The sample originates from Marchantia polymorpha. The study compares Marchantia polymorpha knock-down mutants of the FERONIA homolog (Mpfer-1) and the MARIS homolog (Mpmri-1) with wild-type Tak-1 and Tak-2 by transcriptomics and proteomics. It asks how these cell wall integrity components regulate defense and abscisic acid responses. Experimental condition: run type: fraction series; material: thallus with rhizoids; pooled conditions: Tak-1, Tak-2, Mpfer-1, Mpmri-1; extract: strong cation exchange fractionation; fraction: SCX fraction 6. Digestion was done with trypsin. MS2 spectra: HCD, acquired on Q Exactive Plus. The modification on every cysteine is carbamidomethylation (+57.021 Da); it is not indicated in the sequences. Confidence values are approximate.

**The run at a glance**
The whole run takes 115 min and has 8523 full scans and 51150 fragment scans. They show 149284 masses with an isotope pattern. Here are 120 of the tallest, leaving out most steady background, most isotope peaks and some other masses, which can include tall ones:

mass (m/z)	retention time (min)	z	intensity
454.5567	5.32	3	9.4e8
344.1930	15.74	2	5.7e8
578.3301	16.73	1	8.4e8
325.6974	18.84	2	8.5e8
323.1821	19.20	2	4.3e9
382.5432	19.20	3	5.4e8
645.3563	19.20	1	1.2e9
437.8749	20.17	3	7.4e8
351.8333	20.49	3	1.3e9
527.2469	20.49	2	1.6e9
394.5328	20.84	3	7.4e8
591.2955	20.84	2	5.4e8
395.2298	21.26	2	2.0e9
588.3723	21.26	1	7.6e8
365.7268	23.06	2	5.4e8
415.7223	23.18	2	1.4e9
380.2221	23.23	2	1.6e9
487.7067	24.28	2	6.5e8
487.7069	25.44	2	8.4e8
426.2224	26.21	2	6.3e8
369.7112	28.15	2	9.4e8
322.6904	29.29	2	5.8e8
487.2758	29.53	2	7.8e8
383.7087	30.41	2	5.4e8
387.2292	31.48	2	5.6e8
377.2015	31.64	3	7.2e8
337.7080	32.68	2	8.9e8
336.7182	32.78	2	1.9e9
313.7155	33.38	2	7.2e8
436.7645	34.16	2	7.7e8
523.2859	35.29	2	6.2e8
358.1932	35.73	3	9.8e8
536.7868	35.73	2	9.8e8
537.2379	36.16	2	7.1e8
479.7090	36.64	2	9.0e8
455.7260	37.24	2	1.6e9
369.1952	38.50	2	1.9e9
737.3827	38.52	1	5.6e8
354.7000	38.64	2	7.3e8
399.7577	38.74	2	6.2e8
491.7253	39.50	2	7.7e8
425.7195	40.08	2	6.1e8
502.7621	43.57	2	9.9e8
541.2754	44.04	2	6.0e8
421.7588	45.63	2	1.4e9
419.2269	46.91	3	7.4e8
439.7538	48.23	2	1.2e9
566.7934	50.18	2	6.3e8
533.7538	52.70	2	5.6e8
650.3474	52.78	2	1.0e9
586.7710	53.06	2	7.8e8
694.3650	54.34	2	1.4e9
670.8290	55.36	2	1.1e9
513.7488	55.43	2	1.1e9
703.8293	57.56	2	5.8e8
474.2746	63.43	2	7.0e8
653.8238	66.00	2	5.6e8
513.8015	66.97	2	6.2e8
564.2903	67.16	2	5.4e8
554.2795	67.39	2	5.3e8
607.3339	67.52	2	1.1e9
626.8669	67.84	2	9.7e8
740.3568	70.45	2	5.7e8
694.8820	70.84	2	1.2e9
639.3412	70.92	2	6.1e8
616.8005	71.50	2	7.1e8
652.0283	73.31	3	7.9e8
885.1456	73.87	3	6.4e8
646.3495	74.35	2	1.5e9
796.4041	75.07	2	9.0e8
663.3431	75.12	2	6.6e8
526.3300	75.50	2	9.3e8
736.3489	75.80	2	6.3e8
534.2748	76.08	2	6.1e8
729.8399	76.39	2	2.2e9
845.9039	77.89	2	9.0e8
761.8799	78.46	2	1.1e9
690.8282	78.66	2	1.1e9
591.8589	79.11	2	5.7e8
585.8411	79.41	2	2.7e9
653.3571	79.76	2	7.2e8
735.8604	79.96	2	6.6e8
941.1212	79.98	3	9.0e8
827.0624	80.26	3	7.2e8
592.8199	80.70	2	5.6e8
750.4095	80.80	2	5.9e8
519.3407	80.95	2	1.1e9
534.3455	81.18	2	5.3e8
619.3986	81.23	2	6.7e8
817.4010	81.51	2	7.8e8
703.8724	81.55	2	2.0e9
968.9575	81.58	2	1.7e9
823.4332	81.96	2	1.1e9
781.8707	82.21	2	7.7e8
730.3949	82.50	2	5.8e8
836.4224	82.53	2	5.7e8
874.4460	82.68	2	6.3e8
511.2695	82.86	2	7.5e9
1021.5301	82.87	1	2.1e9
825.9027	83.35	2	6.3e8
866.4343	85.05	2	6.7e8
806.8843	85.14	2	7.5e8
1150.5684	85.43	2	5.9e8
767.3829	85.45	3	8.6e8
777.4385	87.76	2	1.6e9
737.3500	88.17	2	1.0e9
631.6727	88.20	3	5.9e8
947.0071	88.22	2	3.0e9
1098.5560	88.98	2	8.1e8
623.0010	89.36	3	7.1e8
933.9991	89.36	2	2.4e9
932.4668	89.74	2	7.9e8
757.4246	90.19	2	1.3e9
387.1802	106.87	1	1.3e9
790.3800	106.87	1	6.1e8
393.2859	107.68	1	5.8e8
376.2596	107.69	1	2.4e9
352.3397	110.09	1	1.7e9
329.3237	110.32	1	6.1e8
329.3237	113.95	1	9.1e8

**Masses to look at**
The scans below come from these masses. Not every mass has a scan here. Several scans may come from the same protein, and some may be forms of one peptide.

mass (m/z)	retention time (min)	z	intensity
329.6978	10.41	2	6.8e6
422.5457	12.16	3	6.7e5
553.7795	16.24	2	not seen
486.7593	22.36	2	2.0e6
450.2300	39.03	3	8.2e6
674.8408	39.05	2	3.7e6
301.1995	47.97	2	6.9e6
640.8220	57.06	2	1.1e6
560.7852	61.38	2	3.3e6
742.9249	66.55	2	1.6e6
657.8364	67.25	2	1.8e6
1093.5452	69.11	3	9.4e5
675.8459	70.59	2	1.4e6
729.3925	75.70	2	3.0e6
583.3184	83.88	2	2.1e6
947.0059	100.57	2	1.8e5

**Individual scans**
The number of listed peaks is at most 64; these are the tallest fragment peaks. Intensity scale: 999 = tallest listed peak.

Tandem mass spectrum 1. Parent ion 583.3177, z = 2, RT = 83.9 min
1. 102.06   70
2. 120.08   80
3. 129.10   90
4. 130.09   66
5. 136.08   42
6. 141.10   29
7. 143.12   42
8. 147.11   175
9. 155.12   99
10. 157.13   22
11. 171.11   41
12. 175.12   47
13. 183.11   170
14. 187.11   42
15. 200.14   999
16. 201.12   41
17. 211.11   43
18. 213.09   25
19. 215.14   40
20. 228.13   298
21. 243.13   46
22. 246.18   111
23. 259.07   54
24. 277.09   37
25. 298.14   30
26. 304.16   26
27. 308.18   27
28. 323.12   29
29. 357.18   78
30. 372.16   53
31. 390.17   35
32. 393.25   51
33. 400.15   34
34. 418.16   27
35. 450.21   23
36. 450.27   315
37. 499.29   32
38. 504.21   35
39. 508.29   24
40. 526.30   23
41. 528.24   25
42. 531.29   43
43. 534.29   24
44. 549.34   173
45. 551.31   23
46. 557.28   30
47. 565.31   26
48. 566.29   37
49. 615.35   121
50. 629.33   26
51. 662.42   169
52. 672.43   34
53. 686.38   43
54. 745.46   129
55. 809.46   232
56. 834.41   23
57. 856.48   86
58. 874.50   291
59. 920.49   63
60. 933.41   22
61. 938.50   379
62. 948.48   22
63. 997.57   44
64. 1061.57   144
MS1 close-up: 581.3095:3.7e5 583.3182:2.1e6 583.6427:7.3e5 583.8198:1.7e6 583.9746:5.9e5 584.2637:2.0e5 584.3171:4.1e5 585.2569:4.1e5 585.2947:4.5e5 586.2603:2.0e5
Sequences that fit: {"NLEM(ox)LVGFVK": 0.99}
From: Enoyl reductase (ER) domain-containing protein (Mp_1g20380, A0AAF6AS94)
Fragment assignments:
1. 102.06   70 <imm. E>
2. 120.08   80 <imm. F>
3. 129.10   90 <y1-H2O>
4. 130.09   66 <y1-NH3>
5. 136.08   42 <n/a>
6. 141.10   29 <n/a>
7. 143.12   42 <n/a>
8. 147.11   175 <y1>
9. 155.12   99 <n/a>
10. 157.13   22 <n/a>
11. 171.11   41 <n/a>
12. 175.12   47 <n/a>
13. 183.11   170 <n/a>
14. 187.11   42 <n/a>
15. 200.14   999 <a2>
16. 201.12   41 <n/a>
17. 211.11   43 <b2-NH3>
18. 213.09   25 <n/a>
19. 215.14   40 <internal LE-CO>
20. 228.13   298 <b2>
21. 243.13   46 <internal LE>
22. 246.18   111 <y2>
23. 259.07   54 <internal EM(ox)-H2O>
24. 277.09   37 <internal EM(ox)>
25. 298.14   30 <n/a>
26. 304.16   26 <internal VGF>
27. 308.18   27 <n/a>
28. 323.12   29 <n/a>
29. 357.18   78 <b3>
30. 372.16   53 <internal LEM(ox)-H2O>
31. 390.17   35 <internal LEM(ox)>
32. 393.25   51 <y3>
33. 400.15   34 <n/a>
34. 418.16   27 <n/a>
35. 450.21   23 <n/a>
36. 450.27   315 <y4>
37. 499.29   32 <n/a>
38. 504.21   35 <b4>
39. 508.29   24 <n/a>
40. 526.30   23 <y9++>
41. 528.24   25 <n/a>
42. 531.29   43 <n/a>
43. 534.29   24 <n/a>
44. 549.34   173 <y5>
45. 551.31   23 <p-CH4SO++>
46. 557.28   30 <n/a>
47. 565.31   26 <n/a>
48. 566.29   37 <n/a>
49. 615.35   121 <n/a>
50. 629.33   26 <n/a>
51. 662.42   169 <y6>
52. 672.43   34 <n/a>
53. 686.38   43 <n/a>
54. 745.46   129 <y7-CH4SO>
55. 809.46   232 <y7>
56. 834.41   23 <n/a>
57. 856.48   86 <n/a>
58. 874.50   291 <y8-CH4SO>
59. 920.49   63 <y8-H2O>
60. 933.41   22 <n/a>
61. 938.50   379 <y8>
62. 948.48   22 <n/a>
63. 997.57   44 <n/a>
64. 1061.57   144 <n/a>

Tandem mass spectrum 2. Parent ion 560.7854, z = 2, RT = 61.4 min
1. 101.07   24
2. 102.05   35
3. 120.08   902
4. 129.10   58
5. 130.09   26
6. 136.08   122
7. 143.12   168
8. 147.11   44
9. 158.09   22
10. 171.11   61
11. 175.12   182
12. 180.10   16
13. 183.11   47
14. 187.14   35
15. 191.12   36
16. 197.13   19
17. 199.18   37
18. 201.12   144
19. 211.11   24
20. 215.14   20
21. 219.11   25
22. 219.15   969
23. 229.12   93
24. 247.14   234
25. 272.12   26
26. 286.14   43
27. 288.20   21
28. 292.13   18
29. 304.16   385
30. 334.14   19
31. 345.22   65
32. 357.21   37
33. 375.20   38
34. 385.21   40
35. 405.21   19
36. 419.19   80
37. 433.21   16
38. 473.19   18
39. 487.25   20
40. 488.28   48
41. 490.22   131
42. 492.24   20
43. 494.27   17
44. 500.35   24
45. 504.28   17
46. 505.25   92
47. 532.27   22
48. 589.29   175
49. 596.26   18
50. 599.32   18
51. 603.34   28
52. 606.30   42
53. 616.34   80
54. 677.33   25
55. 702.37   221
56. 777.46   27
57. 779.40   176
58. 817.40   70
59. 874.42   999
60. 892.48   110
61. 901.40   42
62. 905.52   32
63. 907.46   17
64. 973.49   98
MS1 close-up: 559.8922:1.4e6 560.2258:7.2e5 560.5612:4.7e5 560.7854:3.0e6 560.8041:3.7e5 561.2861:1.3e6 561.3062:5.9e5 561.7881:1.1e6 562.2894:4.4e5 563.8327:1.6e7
Sequences that fit: {"FVGDLVADER": 0.99}
From: L-2-hydroxyglutarate dehydrogenase, mitochondrial (Mp_4g11370, A0AAF6B8S5)
Fragment assignments:
1. 101.07   24 <n/a>
2. 102.05   35 <imm. E>
3. 120.08   902 <imm. F>
4. 129.10   58 <n/a>
5. 130.09   26 <n/a>
6. 136.08   122 <n/a>
7. 143.12   168 <internal VA-CO>
8. 147.11   44 <n/a>
9. 158.09   22 <y1-NH3>
10. 171.11   61 <internal VA>
11. 175.12   182 <y1>
12. 180.10   16 <n/a>
13. 183.11   47 <n/a>
14. 187.14   35 <n/a>
15. 191.12   36 <n/a>
16. 197.13   19 <n/a>
17. 199.18   37 <n/a>
18. 201.12   144 <internal DL-CO>
19. 211.11   24 <n/a>
20. 215.14   20 <n/a>
21. 219.11   25 <n/a>
22. 219.15   969 <a2>
23. 229.12   93 <internal DL>
24. 247.14   234 <b2>
25. 272.12   26 <internal VGD>
26. 286.14   43 <y5-H2O++>
27. 288.20   21 <n/a>
28. 292.13   18 <n/a>
29. 304.16   385 <b3>
30. 334.14   19 <n/a>
31. 345.22   65 <n/a>
32. 357.21   37 <n/a>
33. 375.20   38 <n/a>
34. 385.21   40 <internal VGDL>
35. 405.21   19 <n/a>
36. 419.19   80 <b4>
37. 433.21   16 <n/a>
38. 473.19   18 <y4-NH3>
39. 487.25   20 <y9++>
40. 488.28   48 <n/a>
41. 490.22   131 <y4>
42. 492.24   20 <n/a>
43. 494.27   17 <n/a>
44. 500.35   24 <n/a>
45. 504.28   17 <a5>
46. 505.25   92 <n/a>
47. 532.27   22 <b5>
48. 589.29   175 <y5>
49. 596.26   18 <n/a>
50. 599.32   18 <n/a>
51. 603.34   28 <n/a>
52. 606.30   42 <n/a>
53. 616.34   80 <n/a>
54. 677.33   25 <n/a>
55. 702.37   221 <b7>
56. 777.46   27 <n/a>
57. 779.40   176 <n/a>
58. 817.40   70 <b8>
59. 874.42   999 <y8>
60. 892.48   110 <n/a>
61. 901.40   42 <n/a>
62. 905.52   32 <n/a>
63. 907.46   17 <n/a>
64. 973.49   98 <y9>

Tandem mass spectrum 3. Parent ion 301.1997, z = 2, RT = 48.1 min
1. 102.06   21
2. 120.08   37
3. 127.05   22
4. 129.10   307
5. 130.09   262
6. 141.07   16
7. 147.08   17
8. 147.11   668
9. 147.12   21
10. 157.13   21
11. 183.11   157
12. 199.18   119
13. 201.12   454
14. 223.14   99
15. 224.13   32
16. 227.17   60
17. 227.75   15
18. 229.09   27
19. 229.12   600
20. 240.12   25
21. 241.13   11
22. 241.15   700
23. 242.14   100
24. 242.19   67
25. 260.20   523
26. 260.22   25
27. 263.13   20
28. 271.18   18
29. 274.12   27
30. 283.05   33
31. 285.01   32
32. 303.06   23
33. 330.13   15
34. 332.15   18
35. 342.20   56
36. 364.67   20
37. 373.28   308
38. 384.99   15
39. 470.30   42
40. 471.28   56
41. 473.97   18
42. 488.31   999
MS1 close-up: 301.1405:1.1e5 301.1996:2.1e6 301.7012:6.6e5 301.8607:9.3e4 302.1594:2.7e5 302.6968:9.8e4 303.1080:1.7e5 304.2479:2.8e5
Sequences that fit: none found

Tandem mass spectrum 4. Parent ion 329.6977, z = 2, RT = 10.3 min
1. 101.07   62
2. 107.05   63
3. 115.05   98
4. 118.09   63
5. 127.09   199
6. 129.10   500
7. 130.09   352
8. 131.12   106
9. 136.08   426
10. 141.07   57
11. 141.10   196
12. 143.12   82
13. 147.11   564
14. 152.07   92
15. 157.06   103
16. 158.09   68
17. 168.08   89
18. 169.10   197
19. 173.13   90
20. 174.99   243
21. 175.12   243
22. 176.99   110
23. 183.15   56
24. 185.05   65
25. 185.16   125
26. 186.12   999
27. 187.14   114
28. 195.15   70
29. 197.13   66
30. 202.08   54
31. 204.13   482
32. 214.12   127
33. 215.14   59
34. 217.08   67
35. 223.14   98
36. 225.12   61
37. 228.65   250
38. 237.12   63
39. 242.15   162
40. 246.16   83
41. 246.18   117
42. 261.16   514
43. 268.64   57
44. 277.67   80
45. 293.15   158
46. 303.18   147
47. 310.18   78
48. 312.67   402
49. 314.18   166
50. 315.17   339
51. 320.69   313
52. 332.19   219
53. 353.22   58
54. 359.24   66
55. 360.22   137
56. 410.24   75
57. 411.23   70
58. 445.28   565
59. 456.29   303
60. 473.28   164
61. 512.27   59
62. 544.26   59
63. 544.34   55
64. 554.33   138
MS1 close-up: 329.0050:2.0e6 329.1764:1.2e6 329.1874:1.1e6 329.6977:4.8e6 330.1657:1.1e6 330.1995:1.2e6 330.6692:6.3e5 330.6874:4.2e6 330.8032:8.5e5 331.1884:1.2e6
Sequences that fit: {"QGLVGGK": 0.65, "other": 0.35}
From: Bifunctional inhibitor/plant lipid transfer protein/seed storage helical domain-containing protein (Mp_7g02530, A0AAF6BVE8), if the peptide is right
Fragment assignments:
1. 101.07   62 <a1>
2. 107.05   63 <n/a>
3. 115.05   98 <n/a>
4. 118.09   63 <n/a>
5. 127.09   199 <n/a>
6. 129.10   500 <y1-H2O>
7. 130.09   352 <y1-NH3>
8. 131.12   106 <n/a>
9. 136.08   426 <n/a>
10. 141.07   57 <n/a>
11. 141.10   196 <n/a>
12. 143.12   82 <n/a>
13. 147.11   564 <y1>
14. 152.07   92 <n/a>
15. 157.06   103 <n/a>
16. 158.09   68 <a2>
17. 168.08   89 <b2-H2O>
18. 169.10   197 <n/a>
19. 173.13   90 <n/a>
20. 174.99   243 <n/a>
21. 175.12   243 <n/a>
22. 176.99   110 <n/a>
23. 183.15   56 <n/a>
24. 185.05   65 <n/a>
25. 185.16   125 <n/a>
26. 186.12   999 <y2-H2O>
27. 187.14   114 <n/a>
28. 195.15   70 <n/a>
29. 197.13   66 <n/a>
30. 202.08   54 <n/a>
31. 204.13   482 <y2>
32. 214.12   127 <internal VGG>
33. 215.14   59 <n/a>
34. 217.08   67 <n/a>
35. 223.14   98 <n/a>
36. 225.12   61 <n/a>
37. 228.65   250 <n/a>
38. 237.12   63 <n/a>
39. 242.15   162 <n/a>
40. 246.16   83 <n/a>
41. 246.18   117 <n/a>
42. 261.16   514 <y3>
43. 268.64   57 <n/a>
44. 277.67   80 <n/a>
45. 293.15   158 <n/a>
46. 303.18   147 <n/a>
47. 310.18   78 <n/a>
48. 312.67   402 <n/a>
49. 314.18   166 <n/a>
50. 315.17   339 <n/a>
51. 320.69   313 <p-H2O++>
52. 332.19   219 <n/a>
53. 353.22   58 <n/a>
54. 359.24   66 <n/a>
55. 360.22   137 <y4>
56. 410.24   75 <n/a>
57. 411.23   70 <n/a>
58. 445.28   565 <n/a>
59. 456.29   303 <n/a>
60. 473.28   164 <n/a>
61. 512.27   59 <n/a>
62. 544.26   59 <n/a>
63. 544.34   55 <n/a>
64. 554.33   138 <n/a>

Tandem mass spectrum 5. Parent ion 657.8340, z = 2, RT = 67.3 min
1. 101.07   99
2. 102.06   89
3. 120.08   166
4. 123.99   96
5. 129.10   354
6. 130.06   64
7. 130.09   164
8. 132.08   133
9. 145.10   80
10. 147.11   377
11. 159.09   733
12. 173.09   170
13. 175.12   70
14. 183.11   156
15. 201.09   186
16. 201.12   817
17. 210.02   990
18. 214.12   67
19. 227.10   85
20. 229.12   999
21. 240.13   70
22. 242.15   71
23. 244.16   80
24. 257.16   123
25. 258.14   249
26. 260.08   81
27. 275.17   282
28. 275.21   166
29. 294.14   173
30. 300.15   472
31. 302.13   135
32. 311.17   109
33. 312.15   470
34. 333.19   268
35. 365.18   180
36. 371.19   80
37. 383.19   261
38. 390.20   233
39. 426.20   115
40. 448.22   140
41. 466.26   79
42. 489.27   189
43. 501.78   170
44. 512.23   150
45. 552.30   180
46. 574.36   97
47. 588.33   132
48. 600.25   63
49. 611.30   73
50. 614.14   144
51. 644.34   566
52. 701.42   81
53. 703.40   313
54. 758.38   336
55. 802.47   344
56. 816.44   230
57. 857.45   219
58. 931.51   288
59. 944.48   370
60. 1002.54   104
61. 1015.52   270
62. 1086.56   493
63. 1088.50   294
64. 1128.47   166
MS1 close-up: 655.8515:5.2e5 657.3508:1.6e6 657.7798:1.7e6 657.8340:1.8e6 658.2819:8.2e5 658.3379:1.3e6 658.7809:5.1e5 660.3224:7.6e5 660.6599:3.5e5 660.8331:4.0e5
Sequences that fit: {"VEAASVNPVDWK": 0.90}
From: Enoyl reductase (ER) domain-containing protein (Mp_1g20380, A0AAF6AS94)
Fragment assignments:
1. 101.07   99 <n/a>
2. 102.06   89 <imm. E>
3. 120.08   166 <n/a>
4. 123.99   96 <n/a>
5. 129.10   354 <y1-H2O>
6. 130.06   64 <n/a>
7. 130.09   164 <y1-NH3>
8. 132.08   133 <n/a>
9. 145.10   80 <n/a>
10. 147.11   377 <y1>
11. 159.09   733 <imm. W>
12. 173.09   170 <internal EA-CO>
13. 175.12   70 <n/a>
14. 183.11   156 <n/a>
15. 201.09   186 <internal EA>
16. 201.12   817 <a2>
17. 210.02   990 <n/a>
18. 214.12   67 <internal VN>
19. 227.10   85 <n/a>
20. 229.12   999 <b2>
21. 240.13   70 <internal ASV-H2O>
22. 242.15   71 <n/a>
23. 244.16   80 <n/a>
24. 257.16   123 <n/a>
25. 258.14   249 <internal ASV>
26. 260.08   81 <n/a>
27. 275.17   282 <n/a>
28. 275.21   166 <n/a>
29. 294.14   173 <n/a>
30. 300.15   472 <b3>
31. 302.13   135 <n/a>
32. 311.17   109 <internal VNP>
33. 312.15   470 <internal PVD>
34. 333.19   268 <y2>
35. 365.18   180 <n/a>
36. 371.19   80 <b4>
37. 383.19   261 <n/a>
38. 390.20   233 <n/a>
39. 426.20   115 <internal NPVD>
40. 448.22   140 <y3>
41. 466.26   79 <n/a>
42. 489.27   189 <n/a>
43. 501.78   170 <n/a>
44. 512.23   150 <n/a>
45. 552.30   180 <n/a>
46. 574.36   97 <n/a>
47. 588.33   132 <n/a>
48. 600.25   63 <n/a>
49. 611.30   73 <n/a>
50. 614.14   144 <n/a>
51. 644.34   566 <y5>
52. 701.42   81 <n/a>
53. 703.40   313 <n/a>
54. 758.38   336 <y6>
55. 802.47   344 <n/a>
56. 816.44   230 <n/a>
57. 857.45   219 <y7>
58. 931.51   288 <n/a>
59. 944.48   370 <y8>
60. 1002.54   104 <n/a>
61. 1015.52   270 <y9>
62. 1086.56   493 <y10>
63. 1088.50   294 <n/a>
64. 1128.47   166 <n/a>

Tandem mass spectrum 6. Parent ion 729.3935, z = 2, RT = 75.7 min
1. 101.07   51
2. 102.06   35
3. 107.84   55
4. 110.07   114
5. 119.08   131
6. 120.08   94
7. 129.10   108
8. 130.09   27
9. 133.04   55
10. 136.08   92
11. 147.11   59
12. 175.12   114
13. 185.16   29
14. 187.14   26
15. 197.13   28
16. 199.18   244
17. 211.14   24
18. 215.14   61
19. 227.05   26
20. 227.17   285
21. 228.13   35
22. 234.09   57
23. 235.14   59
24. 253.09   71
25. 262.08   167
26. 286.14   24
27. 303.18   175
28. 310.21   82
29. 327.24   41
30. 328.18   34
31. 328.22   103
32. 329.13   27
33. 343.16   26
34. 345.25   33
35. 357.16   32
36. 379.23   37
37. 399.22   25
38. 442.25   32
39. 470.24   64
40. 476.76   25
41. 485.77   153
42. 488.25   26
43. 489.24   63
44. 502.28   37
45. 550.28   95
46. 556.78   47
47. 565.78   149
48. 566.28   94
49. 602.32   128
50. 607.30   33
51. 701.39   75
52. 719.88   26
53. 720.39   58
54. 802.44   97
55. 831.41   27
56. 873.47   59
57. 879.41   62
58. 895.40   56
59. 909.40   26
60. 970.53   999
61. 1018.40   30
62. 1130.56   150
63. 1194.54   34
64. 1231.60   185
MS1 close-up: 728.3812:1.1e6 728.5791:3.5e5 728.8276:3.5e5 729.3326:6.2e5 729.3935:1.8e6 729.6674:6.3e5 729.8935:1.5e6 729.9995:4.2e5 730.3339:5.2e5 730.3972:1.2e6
Sequences that fit: {"LLTCPATVLADGAR": 0.99}
From: Chromophore lyase CRL, chloroplastic (AXG93_1712s1180, A0A176VYS9)
Fragment assignments:
1. 101.07   51 <n/a>
2. 102.06   35 <n/a>
3. 107.84   55 <n/a>
4. 110.07   114 <n/a>
5. 119.08   131 <n/a>
6. 120.08   94 <n/a>
7. 129.10   108 <n/a>
8. 130.09   27 <n/a>
9. 133.04   55 <imm. C(cam)>
10. 136.08   92 <n/a>
11. 147.11   59 <n/a>
12. 175.12   114 <y1>
13. 185.16   29 <n/a>
14. 187.14   26 <internal LT-CO>
15. 197.13   28 <internal LT-H2O>
16. 199.18   244 <a2>
17. 211.14   24 <n/a>
18. 215.14   61 <internal LT>
19. 227.05   26 <n/a>
20. 227.17   285 <b2>
21. 228.13   35 <n/a>
22. 234.09   57 <internal TC-CO>
23. 235.14   59 <n/a>
24. 253.09   71 <n/a>
25. 262.08   167 <internal TC>
26. 286.14   24 <n/a>
27. 303.18   175 <y3>
28. 310.21   82 <b3-H2O>
29. 327.24   41 <n/a>
30. 328.18   34 <n/a>
31. 328.22   103 <b3>
32. 329.13   27 <internal CPA>
33. 343.16   26 <n/a>
34. 345.25   33 <n/a>
35. 357.16   32 <n/a>
36. 379.23   37 <n/a>
37. 399.22   25 <internal VLAD>
38. 442.25   32 <n/a>
39. 470.24   64 <b4-H2O>
40. 476.76   25 <y10-H2O++>
41. 485.77   153 <y10++>
42. 488.25   26 <b4>
43. 489.24   63 <y5>
44. 502.28   37 <n/a>
45. 550.28   95 <n/a>
46. 556.78   47 <y11-H2O++>
47. 565.78   149 <y11++>
48. 566.28   94 <n/a>
49. 602.32   128 <y6>
50. 607.30   33 <y12-H2O++>
51. 701.39   75 <y7>
52. 719.88   26 <n/a>
53. 720.39   58 <p-H2O++>
54. 802.44   97 <y8>
55. 831.41   27 <n/a>
56. 873.47   59 <y9>
57. 879.41   62 <n/a>
58. 895.40   56 <n/a>
59. 909.40   26 <n/a>
60. 970.53   999 <y10>
61. 1018.40   30 <n/a>
62. 1130.56   150 <y11>
63. 1194.54   34 <n/a>
64. 1231.60   185 <y12>

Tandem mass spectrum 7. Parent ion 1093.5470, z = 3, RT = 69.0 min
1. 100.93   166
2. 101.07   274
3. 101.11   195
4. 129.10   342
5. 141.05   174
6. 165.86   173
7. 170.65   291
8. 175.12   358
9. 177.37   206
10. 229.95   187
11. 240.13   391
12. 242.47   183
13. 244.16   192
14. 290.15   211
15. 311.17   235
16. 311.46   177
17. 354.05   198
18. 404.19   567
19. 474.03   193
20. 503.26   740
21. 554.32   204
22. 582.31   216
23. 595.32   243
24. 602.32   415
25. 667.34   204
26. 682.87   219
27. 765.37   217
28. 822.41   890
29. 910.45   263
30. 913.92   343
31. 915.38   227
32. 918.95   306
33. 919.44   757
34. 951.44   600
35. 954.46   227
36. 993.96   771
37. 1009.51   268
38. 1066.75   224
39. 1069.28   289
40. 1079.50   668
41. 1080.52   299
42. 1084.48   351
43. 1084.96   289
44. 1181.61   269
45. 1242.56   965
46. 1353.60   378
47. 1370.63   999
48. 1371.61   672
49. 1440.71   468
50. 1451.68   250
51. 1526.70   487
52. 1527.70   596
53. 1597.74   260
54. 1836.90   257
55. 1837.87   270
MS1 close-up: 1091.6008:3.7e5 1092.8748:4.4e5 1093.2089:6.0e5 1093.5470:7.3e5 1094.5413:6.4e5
Sequences that fit: {"VVKEEQGPAATATSAPAAAGVQYQEGYVVNDR picked at isotope +2": 0.99}
From: Serine aminopeptidase S33 domain-containing protein (AXG93_2091s1170, A0A176W6F0)
Fragment assignments:
1. 100.93   166 <n/a>
2. 101.07   274 <imm. Q>
3. 101.11   195 <n/a>
4. 129.10   342 <n/a>
5. 141.05   174 <n/a>
6. 165.86   173 <n/a>
7. 170.65   291 <n/a>
8. 175.12   358 <y1>
9. 177.37   206 <n/a>
10. 229.95   187 <n/a>
11. 240.13   391 <internal PAA>
12. 242.47   183 <n/a>
13. 244.16   192 <n/a>
14. 290.15   211 <y2>
15. 311.17   235 <internal APAA>
16. 311.46   177 <n/a>
17. 354.05   198 <n/a>
18. 404.19   567 <y3>
19. 474.03   193 <n/a>
20. 503.26   740 <y4>
21. 554.32   204 <n/a>
22. 582.31   216 <b12-H2O++>
23. 595.32   243 <n/a>
24. 602.32   415 <y5>
25. 667.34   204 <n/a>
26. 682.87   219 <n/a>
27. 765.37   217 <y6>
28. 822.41   890 <y7>
29. 910.45   263 <y17-NH3++>
30. 913.92   343 <n/a>
31. 915.38   227 <n/a>
32. 918.95   306 <y17++>
33. 919.44   757 <n/a>
34. 951.44   600 <y8>
35. 954.46   227 <y18++>
36. 993.96   771 <n/a>
37. 1009.51   268 <b22-NH3++>
38. 1066.75   224 <n/a>
39. 1069.28   289 <n/a>
40. 1079.50   668 <y9>
41. 1080.52   299 <n/a>
42. 1084.48   351 <n/a>
43. 1084.96   289 <n/a>
44. 1181.61   269 <b12>
45. 1242.56   965 <y10>
46. 1353.60   378 <y11-NH3>
47. 1370.63   999 <y11>
48. 1371.61   672 <n/a>
49. 1440.71   468 <b15>
50. 1451.68   250 <y12-H2O>
51. 1526.70   487 <y13>
52. 1527.70   596 <y13 isotope>
53. 1597.74   260 <y14>
54. 1836.90   257 <y17>
55. 1837.87   270 <n/a>

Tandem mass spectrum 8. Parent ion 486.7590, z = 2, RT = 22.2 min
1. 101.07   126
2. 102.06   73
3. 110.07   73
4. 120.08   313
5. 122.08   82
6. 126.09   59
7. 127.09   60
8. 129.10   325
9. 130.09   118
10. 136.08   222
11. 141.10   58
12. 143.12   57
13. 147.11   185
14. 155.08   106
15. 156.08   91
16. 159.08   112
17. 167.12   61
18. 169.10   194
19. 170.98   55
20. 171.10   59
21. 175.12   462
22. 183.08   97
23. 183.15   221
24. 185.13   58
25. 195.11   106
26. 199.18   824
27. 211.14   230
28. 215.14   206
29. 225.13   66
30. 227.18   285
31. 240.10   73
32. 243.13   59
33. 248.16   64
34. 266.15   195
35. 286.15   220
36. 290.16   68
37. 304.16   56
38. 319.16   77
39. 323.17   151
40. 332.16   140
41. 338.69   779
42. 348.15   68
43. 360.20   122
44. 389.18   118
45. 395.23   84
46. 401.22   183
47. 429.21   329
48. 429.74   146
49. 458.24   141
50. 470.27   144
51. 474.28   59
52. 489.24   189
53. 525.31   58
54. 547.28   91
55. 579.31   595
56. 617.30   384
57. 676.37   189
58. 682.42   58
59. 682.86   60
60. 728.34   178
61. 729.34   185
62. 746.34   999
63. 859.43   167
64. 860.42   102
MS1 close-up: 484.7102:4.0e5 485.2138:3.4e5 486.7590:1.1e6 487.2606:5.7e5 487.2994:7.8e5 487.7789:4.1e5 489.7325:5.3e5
Sequences that fit: {"LLEQENAR": 0.99}
From: MIF4G domain-containing protein (Mp_4g13780, A0AAF6B9M2)
Fragment assignments:
1. 101.07   126 <imm. Q>
2. 102.06   73 <imm. E>
3. 110.07   73 <n/a>
4. 120.08   313 <n/a>
5. 122.08   82 <n/a>
6. 126.09   59 <n/a>
7. 127.09   60 <n/a>
8. 129.10   325 <n/a>
9. 130.09   118 <n/a>
10. 136.08   222 <n/a>
11. 141.10   58 <n/a>
12. 143.12   57 <n/a>
13. 147.11   185 <n/a>
14. 155.08   106 <n/a>
15. 156.08   91 <n/a>
16. 159.08   112 <n/a>
17. 167.12   61 <n/a>
18. 169.10   194 <n/a>
19. 170.98   55 <n/a>
20. 171.10   59 <n/a>
21. 175.12   462 <y1>
22. 183.08   97 <n/a>
23. 183.15   221 <n/a>
24. 185.13   58 <n/a>
25. 195.11   106 <n/a>
26. 199.18   824 <a2>
27. 211.14   230 <n/a>
28. 215.14   206 <n/a>
29. 225.13   66 <n/a>
30. 227.18   285 <b2>
31. 240.10   73 <n/a>
32. 243.13   59 <n/a>
33. 248.16   64 <n/a>
34. 266.15   195 <n/a>
35. 286.15   220 <n/a>
36. 290.16   68 <n/a>
37. 304.16   56 <n/a>
38. 319.16   77 <n/a>
39. 323.17   151 <n/a>
40. 332.16   140 <n/a>
41. 338.69   779 <n/a>
42. 348.15   68 <n/a>
43. 360.20   122 <y3>
44. 389.18   118 <n/a>
45. 395.23   84 <n/a>
46. 401.22   183 <n/a>
47. 429.21   329 <n/a>
48. 429.74   146 <n/a>
49. 458.24   141 <n/a>
50. 470.27   144 <n/a>
51. 474.28   59 <n/a>
52. 489.24   189 <y4>
53. 525.31   58 <n/a>
54. 547.28   91 <n/a>
55. 579.31   595 <n/a>
56. 617.30   384 <y5>
57. 676.37   189 <n/a>
58. 682.42   58 <n/a>
59. 682.86   60 <n/a>
60. 728.34   178 <y6-H2O>
61. 729.34   185 <n/a>
62. 746.34   999 <y6>
63. 859.43   167 <y7>
64. 860.42   102 <n/a>

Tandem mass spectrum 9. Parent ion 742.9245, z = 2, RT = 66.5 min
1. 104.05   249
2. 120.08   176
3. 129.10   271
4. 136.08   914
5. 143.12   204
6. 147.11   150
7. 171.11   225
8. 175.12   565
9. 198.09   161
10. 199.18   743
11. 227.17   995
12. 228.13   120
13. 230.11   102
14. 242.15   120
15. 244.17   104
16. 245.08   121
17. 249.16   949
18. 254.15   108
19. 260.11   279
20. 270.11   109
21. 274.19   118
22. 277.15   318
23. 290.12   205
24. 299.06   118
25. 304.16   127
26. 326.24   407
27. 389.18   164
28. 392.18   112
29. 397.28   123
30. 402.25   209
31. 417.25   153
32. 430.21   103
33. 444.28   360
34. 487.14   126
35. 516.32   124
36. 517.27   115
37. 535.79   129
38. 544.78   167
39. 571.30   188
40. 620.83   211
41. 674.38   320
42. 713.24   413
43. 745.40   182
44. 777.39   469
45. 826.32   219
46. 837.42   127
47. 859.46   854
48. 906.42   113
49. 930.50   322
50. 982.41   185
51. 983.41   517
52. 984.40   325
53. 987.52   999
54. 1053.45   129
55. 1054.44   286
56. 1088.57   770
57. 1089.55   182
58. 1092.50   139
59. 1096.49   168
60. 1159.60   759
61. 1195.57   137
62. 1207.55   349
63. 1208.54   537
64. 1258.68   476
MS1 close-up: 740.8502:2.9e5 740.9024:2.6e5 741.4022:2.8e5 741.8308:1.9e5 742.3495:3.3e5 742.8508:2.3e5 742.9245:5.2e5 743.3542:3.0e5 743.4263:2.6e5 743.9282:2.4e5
Sequences that fit: {"LIVATGAGQSAVLER": 0.99}
From: L-2-hydroxyglutarate dehydrogenase, mitochondrial (Mp_4g11370, A0AAF6B8S5)
Fragment assignments:
1. 104.05   249 <n/a>
2. 120.08   176 <n/a>
3. 129.10   271 <n/a>
4. 136.08   914 <n/a>
5. 143.12   204 <internal VA-CO>
6. 147.11   150 <n/a>
7. 171.11   225 <internal VA>
8. 175.12   565 <y1>
9. 198.09   161 <n/a>
10. 199.18   743 <a2>
11. 227.17   995 <b2>
12. 228.13   120 <n/a>
13. 230.11   102 <internal ATG>
14. 242.15   120 <n/a>
15. 244.17   104 <n/a>
16. 245.08   121 <n/a>
17. 249.16   949 <n/a>
18. 254.15   108 <n/a>
19. 260.11   279 <n/a>
20. 270.11   109 <n/a>
21. 274.19   118 <n/a>
22. 277.15   318 <n/a>
23. 290.12   205 <n/a>
24. 299.06   118 <n/a>
25. 304.16   127 <y2>
26. 326.24   407 <b3>
27. 389.18   164 <n/a>
28. 392.18   112 <n/a>
29. 397.28   123 <b4>
30. 402.25   209 <n/a>
31. 417.25   153 <y3>
32. 430.21   103 <n/a>
33. 444.28   360 <n/a>
34. 487.14   126 <n/a>
35. 516.32   124 <y4>
36. 517.27   115 <n/a>
37. 535.79   129 <y11-H2O++>
38. 544.78   167 <y11++>
39. 571.30   188 <y12-H2O++>
40. 620.83   211 <y13-H2O++>
41. 674.38   320 <y6>
42. 713.24   413 <n/a>
43. 745.40   182 <n/a>
44. 777.39   469 <n/a>
45. 826.32   219 <n/a>
46. 837.42   127 <n/a>
47. 859.46   854 <y8>
48. 906.42   113 <n/a>
49. 930.50   322 <y9>
50. 982.41   185 <n/a>
51. 983.41   517 <n/a>
52. 984.40   325 <n/a>
53. 987.52   999 <y10>
54. 1053.45   129 <n/a>
55. 1054.44   286 <n/a>
56. 1088.57   770 <y11>
57. 1089.55   182 <n/a>
58. 1092.50   139 <n/a>
59. 1096.49   168 <n/a>
60. 1159.60   759 <y12>
61. 1195.57   137 <n/a>
62. 1207.55   349 <n/a>
63. 1208.54   537 <n/a>
64. 1258.68   476 <y13>

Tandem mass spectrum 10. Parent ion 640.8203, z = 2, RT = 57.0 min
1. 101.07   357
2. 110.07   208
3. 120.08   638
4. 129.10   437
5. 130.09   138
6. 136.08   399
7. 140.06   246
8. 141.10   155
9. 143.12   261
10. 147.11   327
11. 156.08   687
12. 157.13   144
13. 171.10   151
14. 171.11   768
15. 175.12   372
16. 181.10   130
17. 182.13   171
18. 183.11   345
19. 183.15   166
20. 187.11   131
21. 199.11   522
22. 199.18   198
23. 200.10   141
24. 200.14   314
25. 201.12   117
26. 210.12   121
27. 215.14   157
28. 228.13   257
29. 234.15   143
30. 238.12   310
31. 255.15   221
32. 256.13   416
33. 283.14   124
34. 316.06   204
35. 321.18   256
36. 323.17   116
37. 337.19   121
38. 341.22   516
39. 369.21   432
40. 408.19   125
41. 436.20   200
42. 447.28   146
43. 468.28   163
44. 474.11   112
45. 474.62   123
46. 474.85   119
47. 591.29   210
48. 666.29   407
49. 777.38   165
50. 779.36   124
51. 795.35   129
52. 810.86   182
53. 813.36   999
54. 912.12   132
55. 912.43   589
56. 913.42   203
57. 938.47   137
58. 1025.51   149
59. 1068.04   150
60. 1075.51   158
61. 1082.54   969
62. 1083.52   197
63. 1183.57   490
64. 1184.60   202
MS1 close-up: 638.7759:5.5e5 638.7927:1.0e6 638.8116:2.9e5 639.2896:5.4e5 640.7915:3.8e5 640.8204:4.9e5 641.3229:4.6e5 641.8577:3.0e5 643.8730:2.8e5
Sequences that fit: {"PTGLVFTEDSSK": 0.99}
From: Uncharacterized protein (AXG93_2193s1030, A0A176VTT4)
Fragment assignments:
1. 101.07   357 <n/a>
2. 110.07   208 <n/a>
3. 120.08   638 <imm. F>
4. 129.10   437 <y1-H2O>
5. 130.09   138 <y1-NH3>
6. 136.08   399 <n/a>
7. 140.06   246 <n/a>
8. 141.10   155 <n/a>
9. 143.12   261 <n/a>
10. 147.11   327 <y1>
11. 156.08   687 <n/a>
12. 157.13   144 <n/a>
13. 171.10   151 <n/a>
14. 171.11   768 <a2>
15. 175.12   372 <n/a>
16. 181.10   130 <b2-H2O>
17. 182.13   171 <n/a>
18. 183.11   345 <n/a>
19. 183.15   166 <n/a>
20. 187.11   131 <n/a>
21. 199.11   522 <b2>
22. 199.18   198 <n/a>
23. 200.10   141 <n/a>
24. 200.14   314 <n/a>
25. 201.12   117 <n/a>
26. 210.12   121 <n/a>
27. 215.14   157 <n/a>
28. 228.13   257 <a3>
29. 234.15   143 <y2>
30. 238.12   310 <b3-H2O>
31. 255.15   221 <n/a>
32. 256.13   416 <b3>
33. 283.14   124 <n/a>
34. 316.06   204 <n/a>
35. 321.18   256 <y3>
36. 323.17   116 <n/a>
37. 337.19   121 <n/a>
38. 341.22   516 <a4>
39. 369.21   432 <b4>
40. 408.19   125 <n/a>
41. 436.20   200 <y4>
42. 447.28   146 <n/a>
43. 468.28   163 <b5>
44. 474.11   112 <n/a>
45. 474.62   123 <n/a>
46. 474.85   119 <n/a>
47. 591.29   210 <n/a>
48. 666.29   407 <y6>
49. 777.38   165 <n/a>
50. 779.36   124 <n/a>
51. 795.35   129 <y7-H2O>
52. 810.86   182 <n/a>
53. 813.36   999 <y7>
54. 912.12   132 <n/a>
55. 912.43   589 <y8>
56. 913.42   203 <n/a>
57. 938.47   137 <n/a>
58. 1025.51   149 <y9>
59. 1068.04   150 <n/a>
60. 1075.51   158 <n/a>
61. 1082.54   969 <y10>
62. 1083.52   197 <n/a>
63. 1183.57   490 <y11>
64. 1184.60   202 <n/a>

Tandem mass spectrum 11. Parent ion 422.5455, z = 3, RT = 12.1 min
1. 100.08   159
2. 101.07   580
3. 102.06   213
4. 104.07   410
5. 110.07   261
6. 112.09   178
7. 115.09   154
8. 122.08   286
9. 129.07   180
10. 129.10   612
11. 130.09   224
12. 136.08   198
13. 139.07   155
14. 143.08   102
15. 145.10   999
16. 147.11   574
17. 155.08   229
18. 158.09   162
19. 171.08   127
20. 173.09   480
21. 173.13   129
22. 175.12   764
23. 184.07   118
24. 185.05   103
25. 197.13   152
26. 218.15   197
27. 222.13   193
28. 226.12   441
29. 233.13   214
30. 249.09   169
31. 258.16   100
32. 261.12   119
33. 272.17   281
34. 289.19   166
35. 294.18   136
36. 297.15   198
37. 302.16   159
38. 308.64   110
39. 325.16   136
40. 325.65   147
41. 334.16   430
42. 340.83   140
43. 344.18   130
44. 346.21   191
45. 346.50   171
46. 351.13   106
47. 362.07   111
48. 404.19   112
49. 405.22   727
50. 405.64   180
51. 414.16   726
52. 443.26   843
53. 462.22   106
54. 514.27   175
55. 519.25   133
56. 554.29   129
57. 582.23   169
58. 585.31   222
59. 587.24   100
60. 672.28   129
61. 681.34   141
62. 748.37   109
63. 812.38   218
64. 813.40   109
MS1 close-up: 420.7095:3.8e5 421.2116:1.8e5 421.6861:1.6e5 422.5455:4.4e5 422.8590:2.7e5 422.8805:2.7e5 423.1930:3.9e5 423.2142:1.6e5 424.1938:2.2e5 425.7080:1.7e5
Sequences that fit: {"GQHDGSLQPGAAK": 0.95}
From: Serine aminopeptidase S33 domain-containing protein (AXG93_2091s1170, A0A176W6F0)
Fragment assignments:
1. 100.08   159 <n/a>
2. 101.07   580 <imm. Q>
3. 102.06   213 <n/a>
4. 104.07   410 <n/a>
5. 110.07   261 <imm. H>
6. 112.09   178 <n/a>
7. 115.09   154 <n/a>
8. 122.08   286 <n/a>
9. 129.07   180 <n/a>
10. 129.10   612 <y1-H2O>
11. 130.09   224 <y1-NH3>
12. 136.08   198 <n/a>
13. 139.07   155 <n/a>
14. 143.08   102 <n/a>
15. 145.10   999 <y3++>
16. 147.11   574 <y1>
17. 155.08   229 <n/a>
18. 158.09   162 <a2>
19. 171.08   127 <n/a>
20. 173.09   480 <n/a>
21. 173.13   129 <n/a>
22. 175.12   764 <n/a>
23. 184.07   118 <n/a>
24. 185.05   103 <n/a>
25. 197.13   152 <n/a>
26. 218.15   197 <y2>
27. 222.13   193 <y5++>
28. 226.12   441 <internal PGA>
29. 233.13   214 <n/a>
30. 249.09   169 <n/a>
31. 258.16   100 <n/a>
32. 261.12   119 <n/a>
33. 272.17   281 <n/a>
34. 289.19   166 <y3>
35. 294.18   136 <n/a>
36. 297.15   198 <internal PGAA>
37. 302.16   159 <n/a>
38. 308.64   110 <n/a>
39. 325.16   136 <n/a>
40. 325.65   147 <n/a>
41. 334.16   430 <n/a>
42. 340.83   140 <n/a>
43. 344.18   130 <n/a>
44. 346.21   191 <y4>
45. 346.50   171 <n/a>
46. 351.13   106 <n/a>
47. 362.07   111 <n/a>
48. 404.19   112 <n/a>
49. 405.22   727 <n/a>
50. 405.64   180 <n/a>
51. 414.16   726 <n/a>
52. 443.26   843 <y5>
53. 462.22   106 <n/a>
54. 514.27   175 <n/a>
55. 519.25   133 <n/a>
56. 554.29   129 <y6-NH3>
57. 582.23   169 <b6>
58. 585.31   222 <n/a>
59. 587.24   100 <n/a>
60. 672.28   129 <n/a>
61. 681.34   141 <n/a>
62. 748.37   109 <n/a>
63. 812.38   218 <n/a>
64. 813.40   109 <n/a>

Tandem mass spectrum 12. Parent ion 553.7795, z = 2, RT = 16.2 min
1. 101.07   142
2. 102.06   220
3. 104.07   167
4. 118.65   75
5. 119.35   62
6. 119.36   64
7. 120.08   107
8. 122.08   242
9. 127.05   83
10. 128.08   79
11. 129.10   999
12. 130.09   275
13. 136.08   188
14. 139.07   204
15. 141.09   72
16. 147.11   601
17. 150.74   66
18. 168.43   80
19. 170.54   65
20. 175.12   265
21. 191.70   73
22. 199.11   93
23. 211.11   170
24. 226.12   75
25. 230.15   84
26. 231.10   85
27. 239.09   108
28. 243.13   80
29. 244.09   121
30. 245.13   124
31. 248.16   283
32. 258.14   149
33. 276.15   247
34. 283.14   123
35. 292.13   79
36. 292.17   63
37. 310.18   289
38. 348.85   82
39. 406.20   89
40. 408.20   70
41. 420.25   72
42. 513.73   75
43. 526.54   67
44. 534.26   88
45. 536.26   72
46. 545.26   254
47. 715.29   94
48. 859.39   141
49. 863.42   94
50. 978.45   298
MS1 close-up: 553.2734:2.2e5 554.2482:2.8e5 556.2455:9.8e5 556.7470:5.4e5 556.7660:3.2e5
Sequences that fit: {"KDQMNIETK": 0.80, "other": 0.20}
From: MIF4G domain-containing protein (Mp_4g13780, A0AAF6B9M2), if the peptide is right
Fragment assignments:
1. 101.07   142 <imm. Q>
2. 102.06   220 <imm. E>
3. 104.07   167 <n/a>
4. 118.65   75 <n/a>
5. 119.35   62 <n/a>
6. 119.36   64 <n/a>
7. 120.08   107 <n/a>
8. 122.08   242 <n/a>
9. 127.05   83 <n/a>
10. 128.08   79 <n/a>
11. 129.10   999 <y1-H2O>
12. 130.09   275 <y1-NH3>
13. 136.08   188 <n/a>
14. 139.07   204 <n/a>
15. 141.09   72 <n/a>
16. 147.11   601 <y1>
17. 150.74   66 <n/a>
18. 168.43   80 <n/a>
19. 170.54   65 <n/a>
20. 175.12   265 <n/a>
21. 191.70   73 <n/a>
22. 199.11   93 <n/a>
23. 211.11   170 <n/a>
24. 226.12   75 <b2-H2O>
25. 230.15   84 <y2-H2O>
26. 231.10   85 <n/a>
27. 239.09   108 <n/a>
28. 243.13   80 <n/a>
29. 244.09   121 <n/a>
30. 245.13   124 <n/a>
31. 248.16   283 <y2>
32. 258.14   149 <n/a>
33. 276.15   247 <n/a>
34. 283.14   123 <n/a>
35. 292.13   79 <n/a>
36. 292.17   63 <n/a>
37. 310.18   289 <n/a>
38. 348.85   82 <n/a>
39. 406.20   89 <n/a>
40. 408.20   70 <n/a>
41. 420.25   72 <n/a>
42. 513.73   75 <n/a>
43. 526.54   67 <n/a>
44. 534.26   88 <n/a>
45. 536.26   72 <n/a>
46. 545.26   254 <p-NH3++>
47. 715.29   94 <n/a>
48. 859.39   141 <b7>
49. 863.42   94 <y7>
50. 978.45   298 <y8>

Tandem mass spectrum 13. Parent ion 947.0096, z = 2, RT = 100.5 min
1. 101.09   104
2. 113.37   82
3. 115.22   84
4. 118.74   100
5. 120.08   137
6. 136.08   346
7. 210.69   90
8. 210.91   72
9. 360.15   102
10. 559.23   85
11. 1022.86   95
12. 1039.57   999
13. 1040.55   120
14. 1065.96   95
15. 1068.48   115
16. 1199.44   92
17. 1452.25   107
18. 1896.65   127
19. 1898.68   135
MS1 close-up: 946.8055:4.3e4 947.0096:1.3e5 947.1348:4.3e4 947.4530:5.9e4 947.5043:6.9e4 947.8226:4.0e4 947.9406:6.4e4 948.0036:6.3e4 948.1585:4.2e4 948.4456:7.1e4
Sequences that fit: no confident match

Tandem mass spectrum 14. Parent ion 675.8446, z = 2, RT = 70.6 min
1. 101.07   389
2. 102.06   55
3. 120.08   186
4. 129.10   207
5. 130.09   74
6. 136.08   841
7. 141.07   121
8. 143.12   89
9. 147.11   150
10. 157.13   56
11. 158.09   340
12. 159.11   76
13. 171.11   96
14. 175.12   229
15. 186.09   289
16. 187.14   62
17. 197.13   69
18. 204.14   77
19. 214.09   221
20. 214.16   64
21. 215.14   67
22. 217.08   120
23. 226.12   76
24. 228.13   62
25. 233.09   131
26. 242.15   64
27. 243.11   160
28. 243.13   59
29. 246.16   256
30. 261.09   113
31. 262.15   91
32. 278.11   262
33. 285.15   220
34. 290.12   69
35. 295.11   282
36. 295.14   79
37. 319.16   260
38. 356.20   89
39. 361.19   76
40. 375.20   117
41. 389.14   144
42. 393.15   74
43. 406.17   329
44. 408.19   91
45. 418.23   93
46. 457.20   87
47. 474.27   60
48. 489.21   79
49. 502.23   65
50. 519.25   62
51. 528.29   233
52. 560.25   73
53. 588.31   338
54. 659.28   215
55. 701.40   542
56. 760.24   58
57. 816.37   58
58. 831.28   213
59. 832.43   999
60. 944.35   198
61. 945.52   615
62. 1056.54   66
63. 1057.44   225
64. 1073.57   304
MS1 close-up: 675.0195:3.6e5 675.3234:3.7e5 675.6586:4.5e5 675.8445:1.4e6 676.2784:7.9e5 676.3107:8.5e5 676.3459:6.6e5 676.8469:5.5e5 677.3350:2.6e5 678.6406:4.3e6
Sequences that fit: {"YNQLMLNVEAR": 0.99}
From: Enoyl reductase (ER) domain-containing protein (Mp_1g20380, A0AAF6AS94)
Fragment assignments:
1. 101.07   389 <imm. Q>
2. 102.06   55 <imm. E>
3. 120.08   186 <n/a>
4. 129.10   207 <n/a>
5. 130.09   74 <n/a>
6. 136.08   841 <imm. Y>
7. 141.07   121 <n/a>
8. 143.12   89 <n/a>
9. 147.11   150 <n/a>
10. 157.13   56 <n/a>
11. 158.09   340 <y1-NH3>
12. 159.11   76 <n/a>
13. 171.11   96 <n/a>
14. 175.12   229 <y1>
15. 186.09   289 <n/a>
16. 187.14   62 <n/a>
17. 197.13   69 <n/a>
18. 204.14   77 <n/a>
19. 214.09   221 <n/a>
20. 214.16   64 <internal QL-CO>
21. 215.14   67 <n/a>
22. 217.08   120 <n/a>
23. 226.12   76 <n/a>
24. 228.13   62 <internal LN>
25. 233.09   131 <n/a>
26. 242.15   64 <internal QL>
27. 243.11   160 <internal NQ>
28. 243.13   59 <n/a>
29. 246.16   256 <y2>
30. 261.09   113 <b2-NH3>
31. 262.15   91 <n/a>
32. 278.11   262 <b2>
33. 285.15   220 <n/a>
34. 290.12   69 <n/a>
35. 295.11   282 <n/a>
36. 295.14   79 <n/a>
37. 319.16   260 <n/a>
38. 356.20   89 <internal NQL>
39. 361.19   76 <n/a>
40. 375.20   117 <y3>
41. 389.14   144 <b3-NH3>
42. 393.15   74 <n/a>
43. 406.17   329 <b3>
44. 408.19   91 <n/a>
45. 418.23   93 <n/a>
46. 457.20   87 <n/a>
47. 474.27   60 <y4>
48. 489.21   79 <n/a>
49. 502.23   65 <b4-NH3>
50. 519.25   62 <b4>
51. 528.29   233 <y9-H2O++>
52. 560.25   73 <n/a>
53. 588.31   338 <y5>
54. 659.28   215 <n/a>
55. 701.40   542 <y6>
56. 760.24   58 <n/a>
57. 816.37   58 <n/a>
58. 831.28   213 <n/a>
59. 832.43   999 <y7>
60. 944.35   198 <n/a>
61. 945.52   615 <y8>
62. 1056.54   66 <y9-NH3>
63. 1057.44   225 <n/a>
64. 1073.57   304 <y9>

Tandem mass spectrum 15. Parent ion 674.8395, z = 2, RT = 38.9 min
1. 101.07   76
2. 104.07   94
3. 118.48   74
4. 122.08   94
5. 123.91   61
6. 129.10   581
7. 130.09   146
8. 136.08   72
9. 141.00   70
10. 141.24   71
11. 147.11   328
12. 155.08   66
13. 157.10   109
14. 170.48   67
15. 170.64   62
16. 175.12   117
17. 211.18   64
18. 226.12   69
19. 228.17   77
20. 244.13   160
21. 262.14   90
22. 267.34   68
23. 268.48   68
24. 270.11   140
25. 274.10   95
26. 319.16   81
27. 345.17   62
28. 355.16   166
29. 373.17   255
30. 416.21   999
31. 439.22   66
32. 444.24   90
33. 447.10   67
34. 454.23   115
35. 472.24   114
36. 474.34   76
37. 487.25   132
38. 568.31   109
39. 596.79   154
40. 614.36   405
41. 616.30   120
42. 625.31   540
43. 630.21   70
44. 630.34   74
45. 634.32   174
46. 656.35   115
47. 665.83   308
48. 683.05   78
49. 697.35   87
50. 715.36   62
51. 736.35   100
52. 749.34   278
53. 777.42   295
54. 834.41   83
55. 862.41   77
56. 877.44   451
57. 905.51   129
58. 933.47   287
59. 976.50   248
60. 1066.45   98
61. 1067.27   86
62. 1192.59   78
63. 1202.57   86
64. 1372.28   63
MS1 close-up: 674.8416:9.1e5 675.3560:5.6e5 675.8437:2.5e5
Sequences that fit: {"VGSEVKDFAPGDK": 0.99}
From: Enoyl reductase (ER) domain-containing protein (Mp_1g20380, A0AAF6AS94)
Fragment assignments:
1. 101.07   76 <n/a>
2. 104.07   94 <n/a>
3. 118.48   74 <n/a>
4. 122.08   94 <n/a>
5. 123.91   61 <n/a>
6. 129.10   581 <a2>
7. 130.09   146 <y1-NH3>
8. 136.08   72 <n/a>
9. 141.00   70 <n/a>
10. 141.24   71 <n/a>
11. 147.11   328 <y1>
12. 155.08   66 <internal PG>
13. 157.10   109 <b2>
14. 170.48   67 <n/a>
15. 170.64   62 <n/a>
16. 175.12   117 <n/a>
17. 211.18   64 <n/a>
18. 226.12   69 <b3-H2O>
19. 228.17   77 <internal VK>
20. 244.13   160 <b3>
21. 262.14   90 <y2>
22. 267.34   68 <n/a>
23. 268.48   68 <n/a>
24. 270.11   140 <internal PGD>
25. 274.10   95 <internal GSE>
26. 319.16   81 <y3>
27. 345.17   62 <n/a>
28. 355.16   166 <b4-H2O>
29. 373.17   255 <b4>
30. 416.21   999 <y4>
31. 439.22   66 <y8++>
32. 444.24   90 <a5>
33. 447.10   67 <n/a>
34. 454.23   115 <b5-H2O>
35. 472.24   114 <b5>
36. 474.34   76 <n/a>
37. 487.25   132 <y5>
38. 568.31   109 <n/a>
39. 596.79   154 <y11++>
40. 614.36   405 <n/a>
41. 616.30   120 <y12-H2O++>
42. 625.31   540 <y12++>
43. 630.21   70 <n/a>
44. 630.34   74 <n/a>
45. 634.32   174 <y6>
46. 656.35   115 <n/a>
47. 665.83   308 <p-H2O++>
48. 683.05   78 <n/a>
49. 697.35   87 <b7-H2O>
50. 715.36   62 <b7>
51. 736.35   100 <n/a>
52. 749.34   278 <y7>
53. 777.42   295 <n/a>
54. 834.41   83 <n/a>
55. 862.41   77 <n/a>
56. 877.44   451 <y8>
57. 905.51   129 <n/a>
58. 933.47   287 <b9>
59. 976.50   248 <y9>
60. 1066.45   98 <n/a>
61. 1067.27   86 <n/a>
62. 1192.59   78 <y11>
63. 1202.57   86 <b12>
64. 1372.28   63 <n/a>

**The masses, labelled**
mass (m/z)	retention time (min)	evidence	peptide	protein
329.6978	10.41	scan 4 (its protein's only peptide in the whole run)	QGLVGGK (uncertain)	Bifunctional inhibitor/plant lipid transfer protein/seed storage helical domain-containing protein (A0AAF6BVE8), if the peptide is right (rests on one peptide)
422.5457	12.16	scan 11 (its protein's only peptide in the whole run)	GQHDGSLQPGAAK	Serine aminopeptidase S33 domain-containing protein (A0A176W6F0) (rests on one peptide)
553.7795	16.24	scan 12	KDQMNIETK (uncertain)	MIF4G domain-containing protein (A0AAF6B9M2), if the peptide is right
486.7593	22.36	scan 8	LLEQENAR	MIF4G domain-containing protein (A0AAF6B9M2)
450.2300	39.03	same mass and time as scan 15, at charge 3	VGSEVKDFAPGDK	Enoyl reductase (ER) domain-containing protein (A0AAF6AS94)
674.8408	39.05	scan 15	VGSEVKDFAPGDK	Enoyl reductase (ER) domain-containing protein (A0AAF6AS94)
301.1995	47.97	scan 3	not assigned	-
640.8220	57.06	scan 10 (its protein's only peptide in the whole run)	PTGLVFTEDSSK	Uncharacterized protein (A0A176VTT4) (rests on one peptide)
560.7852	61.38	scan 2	FVGDLVADER	L-2-hydroxyglutarate dehydrogenase, mitochondrial (A0AAF6B8S5)
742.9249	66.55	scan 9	LIVATGAGQSAVLER	L-2-hydroxyglutarate dehydrogenase, mitochondrial (A0AAF6B8S5)
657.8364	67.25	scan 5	VEAASVNPVDWK	Enoyl reductase (ER) domain-containing protein (A0AAF6AS94)
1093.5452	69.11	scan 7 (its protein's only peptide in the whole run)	VVKEEQGPAATATSAPAAAGVQYQEGYVVNDR picked at isotope +2	Serine aminopeptidase S33 domain-containing protein (A0A176W6F0) (rests on one peptide)
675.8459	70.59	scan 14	YNQLMLNVEAR	Enoyl reductase (ER) domain-containing protein (A0AAF6AS94)
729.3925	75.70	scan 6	LLTCPATVLADGAR	Chromophore lyase CRL, chloroplastic (A0A176VYS9)
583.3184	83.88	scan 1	NLEM(ox)LVGFVK	Enoyl reductase (ER) domain-containing protein (A0AAF6AS94)
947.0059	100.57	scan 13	not assigned	-

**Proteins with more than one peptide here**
- Scans 1, 5, 14 and 15: 4 peptides of Enoyl reductase (ER) domain-containing protein (Mp_1g20380, A0AAF6AS94). These scans cover residues 39-50, 79-91 and 270-290 of its 330 residues.
- Scans 2 and 9: 2 peptides of L-2-hydroxyglutarate dehydrogenase, mitochondrial (Mp_4g11370, A0AAF6B8S5). These scans cover residues 325-339 and 616-625 of its 627 residues.
- Scans 7 and 11: 2 peptides of Serine aminopeptidase S33 domain-containing protein (AXG93_2091s1170, A0A176W6F0). These scans cover residues 2-33 and 388-400 of its 401 residues.